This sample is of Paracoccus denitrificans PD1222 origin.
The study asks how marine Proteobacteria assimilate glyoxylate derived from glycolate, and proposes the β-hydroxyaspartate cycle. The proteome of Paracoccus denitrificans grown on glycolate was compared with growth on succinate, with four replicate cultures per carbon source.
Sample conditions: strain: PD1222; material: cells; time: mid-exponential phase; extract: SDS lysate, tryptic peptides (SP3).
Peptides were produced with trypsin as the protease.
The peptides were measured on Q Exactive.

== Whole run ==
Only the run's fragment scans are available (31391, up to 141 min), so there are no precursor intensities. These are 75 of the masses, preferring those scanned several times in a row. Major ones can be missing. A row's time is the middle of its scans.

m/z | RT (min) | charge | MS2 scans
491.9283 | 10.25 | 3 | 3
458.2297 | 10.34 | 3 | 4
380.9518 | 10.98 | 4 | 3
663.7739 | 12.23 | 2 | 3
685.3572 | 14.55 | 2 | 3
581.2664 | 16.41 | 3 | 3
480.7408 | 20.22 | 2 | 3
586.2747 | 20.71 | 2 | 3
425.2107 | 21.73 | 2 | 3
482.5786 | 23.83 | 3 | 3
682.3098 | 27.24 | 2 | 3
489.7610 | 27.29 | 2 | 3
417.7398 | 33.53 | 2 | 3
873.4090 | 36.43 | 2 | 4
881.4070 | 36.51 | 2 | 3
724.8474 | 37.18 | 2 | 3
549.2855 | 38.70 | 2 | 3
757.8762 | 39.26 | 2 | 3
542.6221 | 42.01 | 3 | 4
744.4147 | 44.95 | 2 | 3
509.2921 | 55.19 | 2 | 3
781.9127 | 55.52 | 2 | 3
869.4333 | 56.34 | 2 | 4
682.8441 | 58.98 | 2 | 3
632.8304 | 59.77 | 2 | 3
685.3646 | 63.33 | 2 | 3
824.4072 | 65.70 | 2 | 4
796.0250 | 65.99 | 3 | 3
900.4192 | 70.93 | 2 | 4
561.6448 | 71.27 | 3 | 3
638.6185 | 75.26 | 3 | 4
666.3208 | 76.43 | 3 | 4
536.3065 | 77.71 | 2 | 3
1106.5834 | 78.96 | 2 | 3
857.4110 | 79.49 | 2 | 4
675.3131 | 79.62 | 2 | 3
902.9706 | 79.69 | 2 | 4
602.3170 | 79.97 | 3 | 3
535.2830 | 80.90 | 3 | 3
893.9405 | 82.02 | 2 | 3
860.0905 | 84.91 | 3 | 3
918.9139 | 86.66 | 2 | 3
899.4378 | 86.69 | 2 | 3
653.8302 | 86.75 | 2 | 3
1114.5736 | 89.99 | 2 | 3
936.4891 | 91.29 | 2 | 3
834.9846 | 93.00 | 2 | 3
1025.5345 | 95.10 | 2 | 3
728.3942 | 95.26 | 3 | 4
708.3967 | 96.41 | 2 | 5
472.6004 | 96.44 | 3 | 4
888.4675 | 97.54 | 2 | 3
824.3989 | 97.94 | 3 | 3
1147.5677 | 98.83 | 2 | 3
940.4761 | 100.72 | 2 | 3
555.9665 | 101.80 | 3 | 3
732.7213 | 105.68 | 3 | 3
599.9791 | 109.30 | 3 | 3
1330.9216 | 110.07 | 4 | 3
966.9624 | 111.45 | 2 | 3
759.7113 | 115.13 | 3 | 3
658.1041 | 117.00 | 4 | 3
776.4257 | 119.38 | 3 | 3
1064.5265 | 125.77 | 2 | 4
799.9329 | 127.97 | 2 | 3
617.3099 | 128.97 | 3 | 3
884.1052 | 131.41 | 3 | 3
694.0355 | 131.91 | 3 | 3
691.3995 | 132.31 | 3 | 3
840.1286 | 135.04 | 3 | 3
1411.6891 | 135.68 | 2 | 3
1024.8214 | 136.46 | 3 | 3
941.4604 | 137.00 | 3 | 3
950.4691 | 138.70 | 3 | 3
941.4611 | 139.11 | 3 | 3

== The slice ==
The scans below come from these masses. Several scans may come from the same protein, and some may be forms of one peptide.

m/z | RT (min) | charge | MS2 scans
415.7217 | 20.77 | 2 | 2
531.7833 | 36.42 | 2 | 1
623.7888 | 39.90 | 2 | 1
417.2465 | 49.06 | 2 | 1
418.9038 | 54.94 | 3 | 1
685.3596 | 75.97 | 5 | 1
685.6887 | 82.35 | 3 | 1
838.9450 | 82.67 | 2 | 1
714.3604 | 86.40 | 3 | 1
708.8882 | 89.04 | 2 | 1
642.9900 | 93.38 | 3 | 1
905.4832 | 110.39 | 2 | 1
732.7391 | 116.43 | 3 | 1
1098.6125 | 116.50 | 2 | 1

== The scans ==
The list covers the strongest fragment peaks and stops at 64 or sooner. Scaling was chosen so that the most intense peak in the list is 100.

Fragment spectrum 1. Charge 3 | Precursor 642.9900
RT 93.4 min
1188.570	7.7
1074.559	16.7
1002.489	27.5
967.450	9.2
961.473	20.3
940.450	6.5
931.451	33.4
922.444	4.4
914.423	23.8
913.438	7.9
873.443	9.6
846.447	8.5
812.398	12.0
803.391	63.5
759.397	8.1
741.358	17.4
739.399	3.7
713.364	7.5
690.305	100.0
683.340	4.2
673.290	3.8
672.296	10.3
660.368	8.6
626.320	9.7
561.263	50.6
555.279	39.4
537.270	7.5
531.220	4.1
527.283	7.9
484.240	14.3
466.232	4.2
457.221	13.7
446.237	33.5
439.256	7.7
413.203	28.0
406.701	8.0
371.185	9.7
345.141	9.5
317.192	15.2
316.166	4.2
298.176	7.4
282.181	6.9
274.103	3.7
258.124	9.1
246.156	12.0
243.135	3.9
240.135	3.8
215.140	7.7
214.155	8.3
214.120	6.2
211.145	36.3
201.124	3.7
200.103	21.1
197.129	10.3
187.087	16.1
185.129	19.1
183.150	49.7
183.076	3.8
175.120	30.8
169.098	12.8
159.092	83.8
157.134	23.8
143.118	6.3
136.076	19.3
Call: LAPISDAAWAQIEDEAAR (confident, 99%)
Source protein: Linocin_M18 bacteriocin protein (Pden_4015, A1B987)
Annotated peaks: {"y6": 690.305, "imm. W": 159.092, "y7": 803.391, "y5": 561.263, "int PI-CO": 183.150, "int PISDAA": 555.279, "int PI": 211.145, "y4": 446.237, "y8": 931.451, "y1": 175.120, "int PISD": 413.203, "y9": 1002.489, "a2": 157.134, "y8-NH3": 914.423, "int AQ": 200.103, "b2": 185.129, "y3": 317.192, "int PISDA": 484.240, "y8-H2O²⁺": 457.221, "int AP": 169.098, "y2": 246.156, "y6-H2O": 672.296, "int SDAA": 345.141, "int AW": 258.124, "y8-H2O": 913.438, "y10": 1188.570, "int IE-CO": 215.140, "int PIS": 298.176, "b3": 282.181, "y8²⁺": 466.232, "int IE": 243.135, "b8": 739.399, "int IS": 201.124, "int SDA": 274.103}

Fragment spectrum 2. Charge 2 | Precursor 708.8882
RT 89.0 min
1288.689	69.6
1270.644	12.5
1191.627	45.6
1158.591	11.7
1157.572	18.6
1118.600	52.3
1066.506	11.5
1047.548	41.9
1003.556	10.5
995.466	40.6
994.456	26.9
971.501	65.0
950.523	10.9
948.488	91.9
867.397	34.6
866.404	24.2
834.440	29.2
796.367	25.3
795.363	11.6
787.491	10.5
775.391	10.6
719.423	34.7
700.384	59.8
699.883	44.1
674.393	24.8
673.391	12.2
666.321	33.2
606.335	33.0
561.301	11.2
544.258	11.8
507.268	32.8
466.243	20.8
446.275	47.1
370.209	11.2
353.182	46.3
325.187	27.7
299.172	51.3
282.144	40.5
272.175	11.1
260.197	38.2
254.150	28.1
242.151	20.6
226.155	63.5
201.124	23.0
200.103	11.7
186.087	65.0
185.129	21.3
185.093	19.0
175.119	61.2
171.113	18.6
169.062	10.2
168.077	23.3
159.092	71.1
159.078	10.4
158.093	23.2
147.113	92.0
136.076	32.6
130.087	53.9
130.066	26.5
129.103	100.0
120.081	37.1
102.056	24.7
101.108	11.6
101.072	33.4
Call: QGIAVNDIVANFR (probable, 90%)
Source protein: Uncharacterized protein (Pden_2350, A1B4J6)
Annotated peaks: {"y8": 948.488, "y12": 1288.689, "b2": 186.087, "y1": 175.119, "precursor-H2O²⁺ M+1": 700.384, "y10": 1118.600, "b3": 299.172, "b4-NH3": 353.182, "precursor-H2O²⁺": 699.883, "y9": 1047.548, "b3-NH3": 282.144, "imm. F": 120.081, "y6": 719.423, "a1": 101.072, "y5": 606.335, "y4": 507.268, "y7": 834.440, "b2-H2O": 168.077, "a2": 158.093, "int IA": 185.129, "y8-NH3²⁺": 466.243, "int GIA": 242.151, "int GI": 171.113, "b4": 370.209, "b2-NH3": 169.062}
Likely interfering peptide: LSEDVLSAQLAQAEAEYQR/3 at m/z 707.69, with b2 201.124, b5 544.258, y5 666.321, y6 795.363, y7 866.404, y8 994.456

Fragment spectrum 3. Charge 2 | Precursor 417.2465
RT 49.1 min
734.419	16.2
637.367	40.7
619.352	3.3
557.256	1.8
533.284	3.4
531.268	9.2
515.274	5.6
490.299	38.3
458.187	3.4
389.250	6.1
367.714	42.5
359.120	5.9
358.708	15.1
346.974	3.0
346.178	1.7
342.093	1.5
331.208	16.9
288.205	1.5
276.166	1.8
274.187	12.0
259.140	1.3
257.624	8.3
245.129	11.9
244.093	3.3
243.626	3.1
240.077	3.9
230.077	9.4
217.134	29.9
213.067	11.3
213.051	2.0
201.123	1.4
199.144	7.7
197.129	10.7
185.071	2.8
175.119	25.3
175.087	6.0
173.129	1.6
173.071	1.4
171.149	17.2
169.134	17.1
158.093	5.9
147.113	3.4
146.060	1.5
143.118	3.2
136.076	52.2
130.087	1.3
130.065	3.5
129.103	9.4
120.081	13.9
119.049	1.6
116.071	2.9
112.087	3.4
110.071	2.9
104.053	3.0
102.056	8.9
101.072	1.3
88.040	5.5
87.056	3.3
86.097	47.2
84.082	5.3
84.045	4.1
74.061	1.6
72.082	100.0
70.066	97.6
Call: VPFTLTR (confident, 99%)
Source protein: Linocin_M18 bacteriocin protein (Pden_4015, A1B987)
Annotated peaks: {"imm. V": 72.082, "imm. P": 70.066, "imm. L/I": 86.097, "y6²⁺": 367.714, "y5": 637.367, "y4": 490.299, "int PF-CO": 217.134, "y1": 175.119, "a2": 169.134, "y6": 734.419, "y6-H2O²⁺": 358.708, "imm. F": 120.081, "int PF": 245.129, "b2": 197.129, "y3": 389.250, "y1-NH3": 158.093, "imm. R-NH3": 112.087, "y5-H2O": 619.352, "y2": 276.166, "int PFT": 346.178, "imm. T": 74.061, "y2-NH3": 259.140}

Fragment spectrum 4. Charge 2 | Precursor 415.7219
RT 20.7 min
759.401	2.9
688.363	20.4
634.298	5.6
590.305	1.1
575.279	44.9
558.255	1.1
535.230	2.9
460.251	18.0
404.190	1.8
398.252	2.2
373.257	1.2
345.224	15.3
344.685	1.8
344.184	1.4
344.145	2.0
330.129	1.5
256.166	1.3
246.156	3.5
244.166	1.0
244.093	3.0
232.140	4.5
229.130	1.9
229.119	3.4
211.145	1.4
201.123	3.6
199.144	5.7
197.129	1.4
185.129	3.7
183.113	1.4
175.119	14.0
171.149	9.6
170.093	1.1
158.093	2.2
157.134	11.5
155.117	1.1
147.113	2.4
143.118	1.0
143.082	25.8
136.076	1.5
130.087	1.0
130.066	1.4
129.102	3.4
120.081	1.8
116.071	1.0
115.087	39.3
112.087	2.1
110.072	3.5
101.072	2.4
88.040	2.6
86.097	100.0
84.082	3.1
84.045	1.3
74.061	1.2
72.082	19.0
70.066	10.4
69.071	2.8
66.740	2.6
Call: AAIDDVAR (confident, 99%)
Source protein: Linocin_M18 bacteriocin protein (Pden_4015, A1B987)
Annotated peaks: {"imm. L/I": 86.097, "y5": 575.279, "a2": 115.087, "b2": 143.082, "y6": 688.363, "imm. V": 72.082, "y4": 460.251, "y3": 345.224, "y1": 175.119, "int AI-CO": 157.134, "int AI": 185.129, "int ID-CO": 201.123, "y2": 246.156, "int ID": 229.119, "y7": 759.401, "imm. D": 88.040, "y1-NH3": 158.093, "imm. R-NH3": 112.087, "int IDD": 344.145, "y2-NH3": 229.130, "y6²⁺": 344.685, "int DDV": 330.129, "b3": 256.166, "y5-NH3": 558.255}

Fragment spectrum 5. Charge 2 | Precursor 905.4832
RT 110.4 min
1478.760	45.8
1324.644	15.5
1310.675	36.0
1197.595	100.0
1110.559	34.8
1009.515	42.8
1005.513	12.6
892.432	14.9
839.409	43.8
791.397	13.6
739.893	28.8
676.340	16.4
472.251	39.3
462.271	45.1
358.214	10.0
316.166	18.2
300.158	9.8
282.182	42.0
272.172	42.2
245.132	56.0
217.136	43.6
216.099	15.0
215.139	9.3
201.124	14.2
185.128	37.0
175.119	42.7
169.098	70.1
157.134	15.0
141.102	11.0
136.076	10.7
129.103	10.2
Call: IAFPAISTGIYGFPAER (confident, 99%)
Source protein: Appr-1-p processing domain protein (Pden_3638, A1B861)
Annotated peaks: {"y11": 1197.595, "int PA": 169.098, "y14": 1478.760, "y7": 839.409, "y9": 1009.515, "y1": 175.119, "int PAI": 282.182, "y4": 472.251, "b2": 185.128, "y12": 1310.675, "y10": 1110.559, "y14²⁺": 739.893, "int AFP": 316.166, "y6": 676.340, "a2": 157.134, "int IS": 201.124, "int PA-CO": 141.102, "imm. Y": 136.076}
Likely interfering peptide: MLIEGFDLTAEEPFAK/2 at m/z 905.95, with b2 245.132, b3 358.214, y4 462.271, y7 791.397, y12 1324.644

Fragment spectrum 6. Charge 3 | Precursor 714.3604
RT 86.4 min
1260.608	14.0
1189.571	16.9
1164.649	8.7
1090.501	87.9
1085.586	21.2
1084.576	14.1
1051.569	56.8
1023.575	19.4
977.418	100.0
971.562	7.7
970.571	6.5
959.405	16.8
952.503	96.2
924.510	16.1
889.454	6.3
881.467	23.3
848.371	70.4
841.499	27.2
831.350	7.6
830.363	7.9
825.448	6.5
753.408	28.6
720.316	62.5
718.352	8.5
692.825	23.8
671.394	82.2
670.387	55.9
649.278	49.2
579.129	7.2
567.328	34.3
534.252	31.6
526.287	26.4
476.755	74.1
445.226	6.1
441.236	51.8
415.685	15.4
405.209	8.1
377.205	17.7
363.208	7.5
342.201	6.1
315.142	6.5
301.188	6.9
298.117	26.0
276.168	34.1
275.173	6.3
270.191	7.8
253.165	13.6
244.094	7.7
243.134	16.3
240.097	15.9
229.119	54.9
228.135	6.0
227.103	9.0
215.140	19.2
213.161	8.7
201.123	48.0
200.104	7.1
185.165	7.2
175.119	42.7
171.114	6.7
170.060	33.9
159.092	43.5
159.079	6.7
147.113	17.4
Call: LRPEAWQAVLEQADEETR (confident, 99%)
Source protein: YecA family protein (Pden_0115, A1AY88)
Annotated peaks: {"y8": 977.418, "b8": 952.503, "y9": 1090.501, "b8²⁺": 476.755, "y7": 848.371, "y6": 720.316, "b9": 1051.569, "b7²⁺": 441.236, "y5": 649.278, "imm. W": 159.092, "y1": 175.119, "b5": 567.328, "y2": 276.168, "y4": 534.252, "b6": 753.408, "b9²⁺": 526.287, "b7": 881.467, "a9": 1023.575, "int LE-CO": 215.140, "b6²⁺": 377.205, "y10": 1189.571, "y8-H2O": 959.405, "int LE": 243.134, "a8": 924.510, "y7-H2O²⁺": 415.685, "y11": 1260.608, "b2-NH3": 253.165, "int PE": 227.103, "b10": 1164.649, "int VL": 213.161, "y3": 405.209, "y7-H2O": 830.363, "b2": 270.191, "y7-NH3": 831.350, "int VL-CO": 185.165, "int QA": 200.104, "int AV": 171.114, "int VLE": 342.201}

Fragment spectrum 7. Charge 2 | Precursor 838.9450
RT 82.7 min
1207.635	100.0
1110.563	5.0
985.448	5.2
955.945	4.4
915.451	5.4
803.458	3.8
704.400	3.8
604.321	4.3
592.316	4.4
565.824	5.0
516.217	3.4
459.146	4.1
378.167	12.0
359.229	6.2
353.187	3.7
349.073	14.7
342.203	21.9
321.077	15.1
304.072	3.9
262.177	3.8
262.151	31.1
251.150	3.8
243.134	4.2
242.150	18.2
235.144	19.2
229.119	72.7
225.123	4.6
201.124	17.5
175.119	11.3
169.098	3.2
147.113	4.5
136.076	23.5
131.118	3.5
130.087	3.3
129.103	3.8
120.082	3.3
Call: VELQPGSYVITLDSR (confident, 99%)
Source protein: Peptidase domain protein (Pden_0822, A1B090)
Annotated peaks: {"y11": 1207.635, "b2": 229.119, "y2": 262.151, "imm. Y": 136.076, "b3": 342.203, "int LQ": 242.150, "a2": 201.124, "y1": 175.119, "int EL-H2O": 225.123, "y11²⁺": 604.321, "int EL": 243.134, "y7": 803.458, "y6": 704.400}

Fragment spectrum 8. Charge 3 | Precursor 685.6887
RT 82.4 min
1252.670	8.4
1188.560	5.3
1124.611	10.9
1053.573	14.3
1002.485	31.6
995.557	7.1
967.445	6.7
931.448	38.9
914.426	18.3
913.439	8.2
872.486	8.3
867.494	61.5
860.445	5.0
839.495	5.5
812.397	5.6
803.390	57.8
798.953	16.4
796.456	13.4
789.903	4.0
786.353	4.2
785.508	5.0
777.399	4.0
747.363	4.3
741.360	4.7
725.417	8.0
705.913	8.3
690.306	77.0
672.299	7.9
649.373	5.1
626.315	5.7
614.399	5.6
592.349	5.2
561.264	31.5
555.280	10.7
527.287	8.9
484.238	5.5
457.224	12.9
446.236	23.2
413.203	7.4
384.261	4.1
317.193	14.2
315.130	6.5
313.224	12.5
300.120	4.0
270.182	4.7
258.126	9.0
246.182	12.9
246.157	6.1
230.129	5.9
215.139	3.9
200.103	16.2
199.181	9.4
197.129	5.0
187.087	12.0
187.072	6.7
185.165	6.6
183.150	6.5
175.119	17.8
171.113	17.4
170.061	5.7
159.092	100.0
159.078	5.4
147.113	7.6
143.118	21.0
Relative to scan 1, this peptide measures about 128.10 Da heavier. Shared peaks include scan 1's y3, y4, y5, y6, y7, y8, y9 and y10. Moved by the same mass: that scan's b2 to 313.224 (b3 here), b8 to 867.494 (b9 here).
Call: KLAPISDAAWAQIEDEAAR (confident, 99%)
Source protein: Linocin_M18 bacteriocin protein (Pden_4015, A1B987)
Annotated peaks: {"imm. W": 159.092, "y6": 690.306, "b9": 867.494, "y7": 803.390, "y8": 931.448, "y9": 1002.485, "y5": 561.264, "y4": 446.236, "y8-NH3": 914.426, "y1": 175.119, "int AQ": 200.103, "b10": 1053.573, "y3": 317.193, "b8": 796.456, "y8-H2O²⁺": 457.224, "b3": 313.224, "b11": 1124.611, "int PISDAA": 555.280, "int AW": 258.126, "b10²⁺": 527.287, "b12": 1252.670, "y8-H2O": 913.439, "b7": 725.417, "y6-H2O": 672.299, "int PISD": 413.203, "int DA": 187.072, "y2": 246.157, "int AW-CO": 230.129, "a9": 839.495, "int PISDA": 484.238, "int DA-CO": 159.078, "y10": 1188.560, "b4-NH3²⁺": 197.129}

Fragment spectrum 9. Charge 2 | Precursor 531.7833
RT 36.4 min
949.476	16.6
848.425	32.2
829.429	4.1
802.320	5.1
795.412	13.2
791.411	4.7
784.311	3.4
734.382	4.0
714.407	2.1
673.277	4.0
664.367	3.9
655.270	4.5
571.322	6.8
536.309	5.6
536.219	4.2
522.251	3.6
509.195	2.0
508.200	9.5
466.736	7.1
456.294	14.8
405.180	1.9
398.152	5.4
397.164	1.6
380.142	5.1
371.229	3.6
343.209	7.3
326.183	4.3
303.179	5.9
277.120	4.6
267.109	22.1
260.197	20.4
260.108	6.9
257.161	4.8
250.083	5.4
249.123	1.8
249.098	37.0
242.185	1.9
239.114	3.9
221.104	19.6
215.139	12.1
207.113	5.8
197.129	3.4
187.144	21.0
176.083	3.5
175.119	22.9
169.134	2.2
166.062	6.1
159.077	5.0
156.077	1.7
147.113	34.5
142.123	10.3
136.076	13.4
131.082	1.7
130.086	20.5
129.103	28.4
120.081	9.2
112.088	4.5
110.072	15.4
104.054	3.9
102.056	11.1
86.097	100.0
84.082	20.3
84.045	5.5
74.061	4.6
Call: ITGGYDLPAR (confident, 99%)
Source protein: Appr-1-p processing domain protein (Pden_3638, A1B861)
Annotated peaks: {"imm. L/I": 86.097, "y8": 848.425, "y1": 175.119, "a2": 187.144, "y9": 949.476, "y4": 456.294, "imm. Y": 136.076, "b2": 215.139, "y3": 343.209, "y5": 571.322, "y7": 791.411, "imm. T": 74.061, "imm. R-NH3": 112.088, "y3-NH3": 326.183, "y6": 734.382, "b2-H2O": 197.129}
Likely interfering peptide: EHMQFEIK/2 at m/z 531.26, with y1 147.113, y2 260.197, b2 267.109, b3 398.152, y4 536.309, y5 664.367, b5 673.277, y6 795.412, b6 802.320

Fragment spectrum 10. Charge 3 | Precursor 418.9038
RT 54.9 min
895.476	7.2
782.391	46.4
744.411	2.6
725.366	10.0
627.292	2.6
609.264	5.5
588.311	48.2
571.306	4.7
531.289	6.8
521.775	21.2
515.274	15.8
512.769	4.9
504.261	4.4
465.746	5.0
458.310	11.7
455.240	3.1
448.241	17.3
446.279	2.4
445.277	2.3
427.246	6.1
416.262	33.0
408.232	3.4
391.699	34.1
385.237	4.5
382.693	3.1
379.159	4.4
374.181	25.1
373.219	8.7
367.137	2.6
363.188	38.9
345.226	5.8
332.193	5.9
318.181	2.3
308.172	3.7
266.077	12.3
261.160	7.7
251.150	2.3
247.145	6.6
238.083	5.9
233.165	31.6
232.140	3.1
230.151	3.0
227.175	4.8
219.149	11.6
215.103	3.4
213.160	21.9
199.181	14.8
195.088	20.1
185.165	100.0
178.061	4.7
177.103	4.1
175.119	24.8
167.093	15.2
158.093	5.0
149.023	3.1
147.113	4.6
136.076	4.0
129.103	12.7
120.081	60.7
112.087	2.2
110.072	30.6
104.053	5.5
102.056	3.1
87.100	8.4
Call: LVFLGHGDAGIR (confident, 99%)
Source protein: Linocin_M18 bacteriocin protein (Pden_4015, A1B987)
Annotated peaks: {"a2": 185.165, "imm. F": 120.081, "y6": 588.311, "y8": 782.391, "y7²⁺": 363.188, "y8²⁺": 391.699, "y4": 416.262, "int FL-CO": 233.165, "imm. H": 110.072, "y1": 175.119, "b2": 213.160, "y10²⁺": 521.775, "int GH": 195.088, "y9²⁺": 448.241, "int GH-CO": 167.093, "int VF-CO": 219.149, "y7": 725.366, "int FL": 261.160, "y9": 895.476, "y5": 531.289, "int VF": 247.145, "y3": 345.226, "y1-NH3": 158.093, "y10-H2O²⁺": 512.769, "y11²⁺": 571.306, "int LGH": 308.172, "int FLGH": 455.240, "y8-H2O²⁺": 382.693, "int GHGD": 367.137, "int FLG": 318.181, "imm. R-NH3": 112.087}

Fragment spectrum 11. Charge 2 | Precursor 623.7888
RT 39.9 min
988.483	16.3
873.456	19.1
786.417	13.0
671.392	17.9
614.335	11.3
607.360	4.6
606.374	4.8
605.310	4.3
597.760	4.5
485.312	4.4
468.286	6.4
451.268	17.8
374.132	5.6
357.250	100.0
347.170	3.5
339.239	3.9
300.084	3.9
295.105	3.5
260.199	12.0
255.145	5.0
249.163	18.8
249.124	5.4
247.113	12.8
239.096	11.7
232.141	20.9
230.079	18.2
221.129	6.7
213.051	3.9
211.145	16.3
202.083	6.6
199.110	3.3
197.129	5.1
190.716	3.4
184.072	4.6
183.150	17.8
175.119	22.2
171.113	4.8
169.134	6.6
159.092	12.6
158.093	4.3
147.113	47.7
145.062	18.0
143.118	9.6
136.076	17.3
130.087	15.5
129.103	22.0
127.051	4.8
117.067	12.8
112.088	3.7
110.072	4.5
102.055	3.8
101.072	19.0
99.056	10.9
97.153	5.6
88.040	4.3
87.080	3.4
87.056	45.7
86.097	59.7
Call: GSNDSDWQPLK (confident, 99%)
Source protein: Linocin_M18 bacteriocin protein (Pden_4015, A1B987)
Annotated peaks: {"y3": 357.250, "imm. L/I": 86.097, "y1": 147.113, "imm. N": 87.056, "y1-H2O": 129.103, "y7": 873.456, "imm. Q": 101.072, "int ND": 230.079, "b2": 145.062, "y5": 671.392, "int PL-CO": 183.150, "y8": 988.483, "int PL": 211.145, "y1-NH3": 130.087, "y6": 786.417, "a2": 117.067, "imm. W": 159.092, "y2": 260.199, "int SN": 202.083, "y4-NH3": 468.286, "b4": 374.132, "b2-H2O": 127.051, "int SN-H2O": 184.072, "y4": 485.312, "imm. D": 88.040, "y3-H2O": 339.239}

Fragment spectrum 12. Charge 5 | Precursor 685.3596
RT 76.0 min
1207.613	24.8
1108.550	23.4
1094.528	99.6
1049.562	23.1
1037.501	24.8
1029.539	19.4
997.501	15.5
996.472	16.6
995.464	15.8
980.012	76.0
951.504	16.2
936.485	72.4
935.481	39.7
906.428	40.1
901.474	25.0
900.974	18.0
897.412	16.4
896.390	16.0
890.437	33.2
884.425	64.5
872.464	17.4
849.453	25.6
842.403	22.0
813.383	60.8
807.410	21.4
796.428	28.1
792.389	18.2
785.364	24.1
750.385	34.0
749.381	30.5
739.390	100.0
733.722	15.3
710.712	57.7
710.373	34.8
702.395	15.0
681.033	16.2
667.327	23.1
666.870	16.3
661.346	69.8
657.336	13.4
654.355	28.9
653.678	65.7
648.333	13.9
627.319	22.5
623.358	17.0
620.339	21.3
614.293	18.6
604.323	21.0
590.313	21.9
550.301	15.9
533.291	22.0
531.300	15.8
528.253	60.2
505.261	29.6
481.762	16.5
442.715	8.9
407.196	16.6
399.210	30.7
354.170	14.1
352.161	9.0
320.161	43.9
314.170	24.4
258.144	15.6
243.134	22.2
Call: VVDVHGPEGFGLSAVGTGHLRPATALAEGVESHR (confident, 98%)
Source protein: Linocin_M18 bacteriocin protein (Pden_4015, A1B987)
Annotated peaks: {"y22³⁺": 739.390, "b11": 1094.528, "y19²⁺": 980.012, "y19³⁺": 653.678, "y8": 884.425, "y7": 813.383, "y4": 528.253, "y21³⁺ M+1": 710.712, "y21³⁺": 710.373, "b9": 890.437, "y3": 399.210, "y17²⁺ M+1": 901.474, "b10": 1037.501, "b12": 1207.613, "b3": 314.170, "y33³⁺": 1108.550, "y6-NH3": 667.327, "y5": 627.319, "y20²⁺": 1029.539, "y17²⁺": 900.974, "y16²⁺": 872.464, "y7²⁺": 407.196, "y18²⁺": 951.504, "b5": 550.301, "int GLS": 258.144, "y9": 997.501, "int DVH": 352.161, "y8²⁺": 442.715}
Likely interfering peptide: TAFLSVESSLTGR/2 at m/z 684.36, with b3 320.161, y6 620.339, y7 749.381, y9 935.481

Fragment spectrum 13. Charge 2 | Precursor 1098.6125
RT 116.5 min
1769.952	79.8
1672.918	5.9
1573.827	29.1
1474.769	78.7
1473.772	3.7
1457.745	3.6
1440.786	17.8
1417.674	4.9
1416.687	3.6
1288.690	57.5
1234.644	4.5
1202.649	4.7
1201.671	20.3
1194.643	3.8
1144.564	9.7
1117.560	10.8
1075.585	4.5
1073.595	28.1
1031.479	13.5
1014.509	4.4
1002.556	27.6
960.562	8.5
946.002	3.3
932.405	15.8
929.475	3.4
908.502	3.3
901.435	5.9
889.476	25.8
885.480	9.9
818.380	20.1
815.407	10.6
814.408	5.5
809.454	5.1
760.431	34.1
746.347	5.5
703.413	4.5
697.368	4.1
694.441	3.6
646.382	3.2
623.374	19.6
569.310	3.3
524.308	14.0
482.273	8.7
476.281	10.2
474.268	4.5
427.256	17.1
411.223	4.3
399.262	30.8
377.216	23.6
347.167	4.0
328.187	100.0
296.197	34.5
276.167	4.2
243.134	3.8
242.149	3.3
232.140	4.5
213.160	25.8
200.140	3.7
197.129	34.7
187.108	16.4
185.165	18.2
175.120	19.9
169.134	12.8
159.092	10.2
Call: LVDVPVVWSQALEGGAVVTTR (probable, 90%)
Source protein: Linocin_M18 bacteriocin protein (Pden_4015, A1B987)
Annotated peaks: {"b3": 328.187, "y17": 1769.952, "y14": 1474.769, "y13": 1288.690, "int VP": 197.129, "int VPV": 296.197, "y8": 760.431, "a4": 399.262, "y15": 1573.827, "y11": 1073.595, "y10": 1002.556, "y9": 889.476, "b2": 213.160, "y3": 377.216, "y12": 1201.671, "y1": 175.120, "b6": 623.374, "a2": 185.165, "b4": 427.256, "b5": 524.308, "int VP-CO": 169.134, "imm. W": 159.092, "y4": 476.281, "y17²⁺": 885.480, "int PVVW": 482.273, "y16": 1672.918, "y7": 703.413, "int VDVP": 411.223, "y2": 276.167, "int PVVWSQ": 697.368, "int LE": 243.134, "b11": 1194.643, "y14-NH3": 1457.745, "int PVVWS": 569.310, "y6": 646.382}

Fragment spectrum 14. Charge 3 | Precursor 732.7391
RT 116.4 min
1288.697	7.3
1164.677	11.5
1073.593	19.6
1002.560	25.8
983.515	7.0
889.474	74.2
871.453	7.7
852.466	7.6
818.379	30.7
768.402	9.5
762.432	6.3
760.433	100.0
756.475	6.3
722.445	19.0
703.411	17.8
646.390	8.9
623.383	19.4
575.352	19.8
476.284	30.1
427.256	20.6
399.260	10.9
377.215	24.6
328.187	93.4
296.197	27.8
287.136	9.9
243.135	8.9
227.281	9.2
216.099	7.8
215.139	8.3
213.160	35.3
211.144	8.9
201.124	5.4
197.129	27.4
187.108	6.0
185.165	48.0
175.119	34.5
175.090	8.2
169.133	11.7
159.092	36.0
Same neutral mass as scan 13, in a different charge state and at about the same time. Shared peaks include scan 13's y4, y6, y7, y8, y9, y10, y11 and y13.
Call: LVDVPVVWSQALEGGAVVTTR (confident, 99%)
Source protein: Linocin_M18 bacteriocin protein (Pden_4015, A1B987)
Annotated peaks: {"y8": 760.433, "b3": 328.187, "y9": 889.474, "a2": 185.165, "imm. W": 159.092, "b2": 213.160, "y1": 175.119, "y4": 476.284, "int VPV": 296.197, "int VP": 197.129, "y10": 1002.560, "y3": 377.215, "b4": 427.256, "y5": 575.352, "y11": 1073.593, "b6": 623.383, "b7": 722.445, "y7": 703.411, "int VP-CO": 169.133, "a4": 399.260, "int SQA": 287.136, "int LE": 243.135, "y6": 646.390, "int LE-CO": 215.139, "int SQ": 216.099, "y13": 1288.697, "int VT": 201.124}

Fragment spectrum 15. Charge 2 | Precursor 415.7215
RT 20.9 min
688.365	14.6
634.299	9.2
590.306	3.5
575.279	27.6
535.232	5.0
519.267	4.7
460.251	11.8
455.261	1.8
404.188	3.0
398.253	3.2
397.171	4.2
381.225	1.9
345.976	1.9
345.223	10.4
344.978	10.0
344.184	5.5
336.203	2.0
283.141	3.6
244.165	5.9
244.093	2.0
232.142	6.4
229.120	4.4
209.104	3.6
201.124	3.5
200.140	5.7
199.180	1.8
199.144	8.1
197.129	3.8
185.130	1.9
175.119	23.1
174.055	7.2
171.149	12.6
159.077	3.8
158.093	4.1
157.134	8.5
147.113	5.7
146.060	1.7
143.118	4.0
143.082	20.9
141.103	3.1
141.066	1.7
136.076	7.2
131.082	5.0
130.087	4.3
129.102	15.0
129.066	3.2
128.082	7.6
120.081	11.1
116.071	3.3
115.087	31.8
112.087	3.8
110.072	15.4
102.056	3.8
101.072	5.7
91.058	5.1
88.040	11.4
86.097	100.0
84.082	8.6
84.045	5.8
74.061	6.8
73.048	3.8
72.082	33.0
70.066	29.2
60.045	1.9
The same precursor as scan 4 and at about the same time. The peaks in common include that scan's b2, y1, y3, y4, y5 and y6.
Call: AAIDDVAR (confident, 99%)
Source protein: Linocin_M18 bacteriocin protein (Pden_4015, A1B987)
Annotated peaks: {"imm. L/I": 86.097, "imm. V": 72.082, "a2": 115.087, "y5": 575.279, "y1": 175.119, "b2": 143.082, "y6": 688.365, "y4": 460.251, "imm. D": 88.040, "y3": 345.223, "int AI-CO": 157.134, "int ID": 229.120, "y1-NH3": 158.093, "imm. R-NH3": 112.087, "int ID-CO": 201.124, "int AI": 185.130}

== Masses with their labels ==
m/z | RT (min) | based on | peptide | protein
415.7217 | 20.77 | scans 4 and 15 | AAIDDVAR | Linocin_M18 bacteriocin protein (A1B987)
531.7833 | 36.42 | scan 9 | ITGGYDLPAR | Appr-1-p processing domain protein (A1B861)
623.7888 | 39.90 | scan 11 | GSNDSDWQPLK | Linocin_M18 bacteriocin protein (A1B987)
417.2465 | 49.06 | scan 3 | VPFTLTR | Linocin_M18 bacteriocin protein (A1B987)
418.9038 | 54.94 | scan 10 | LVFLGHGDAGIR | Linocin_M18 bacteriocin protein (A1B987)
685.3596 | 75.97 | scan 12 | VVDVHGPEGFGLSAVGTGHLRPATALAEGVESHR | Linocin_M18 bacteriocin protein (A1B987)
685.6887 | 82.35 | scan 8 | KLAPISDAAWAQIEDEAAR | Linocin_M18 bacteriocin protein (A1B987)
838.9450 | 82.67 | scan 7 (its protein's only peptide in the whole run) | VELQPGSYVITLDSR | Peptidase domain protein (A1B090) (rests on one peptide)
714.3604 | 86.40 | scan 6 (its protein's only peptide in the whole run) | LRPEAWQAVLEQADEETR | YecA family protein (A1AY88) (rests on one peptide)
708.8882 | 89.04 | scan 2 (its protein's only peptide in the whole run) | QGIAVNDIVANFR | Uncharacterized protein (A1B4J6) (rests on one peptide)
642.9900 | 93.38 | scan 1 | LAPISDAAWAQIEDEAAR | Linocin_M18 bacteriocin protein (A1B987)
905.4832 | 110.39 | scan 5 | IAFPAISTGIYGFPAER | Appr-1-p processing domain protein (A1B861)
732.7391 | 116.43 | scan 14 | LVDVPVVWSQALEGGAVVTTR | Linocin_M18 bacteriocin protein (A1B987)
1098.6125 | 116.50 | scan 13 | LVDVPVVWSQALEGGAVVTTR | Linocin_M18 bacteriocin protein (A1B987)

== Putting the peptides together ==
- Scans 1, 3, 4, 8, 10, 11, 12, 13, 14 and 15: 8 peptides of Linocin_M18 bacteriocin protein (Pden_4015, A1B987). These scans cover residues 7-25, 36-69, 80-105, 118-129 and 198-218 of its 265 residues.
- Scans 5 and 9: 2 peptides of Appr-1-p processing domain protein (Pden_3638, A1B861). These scans cover residues 61-70 and 110-126 of its 166 residues.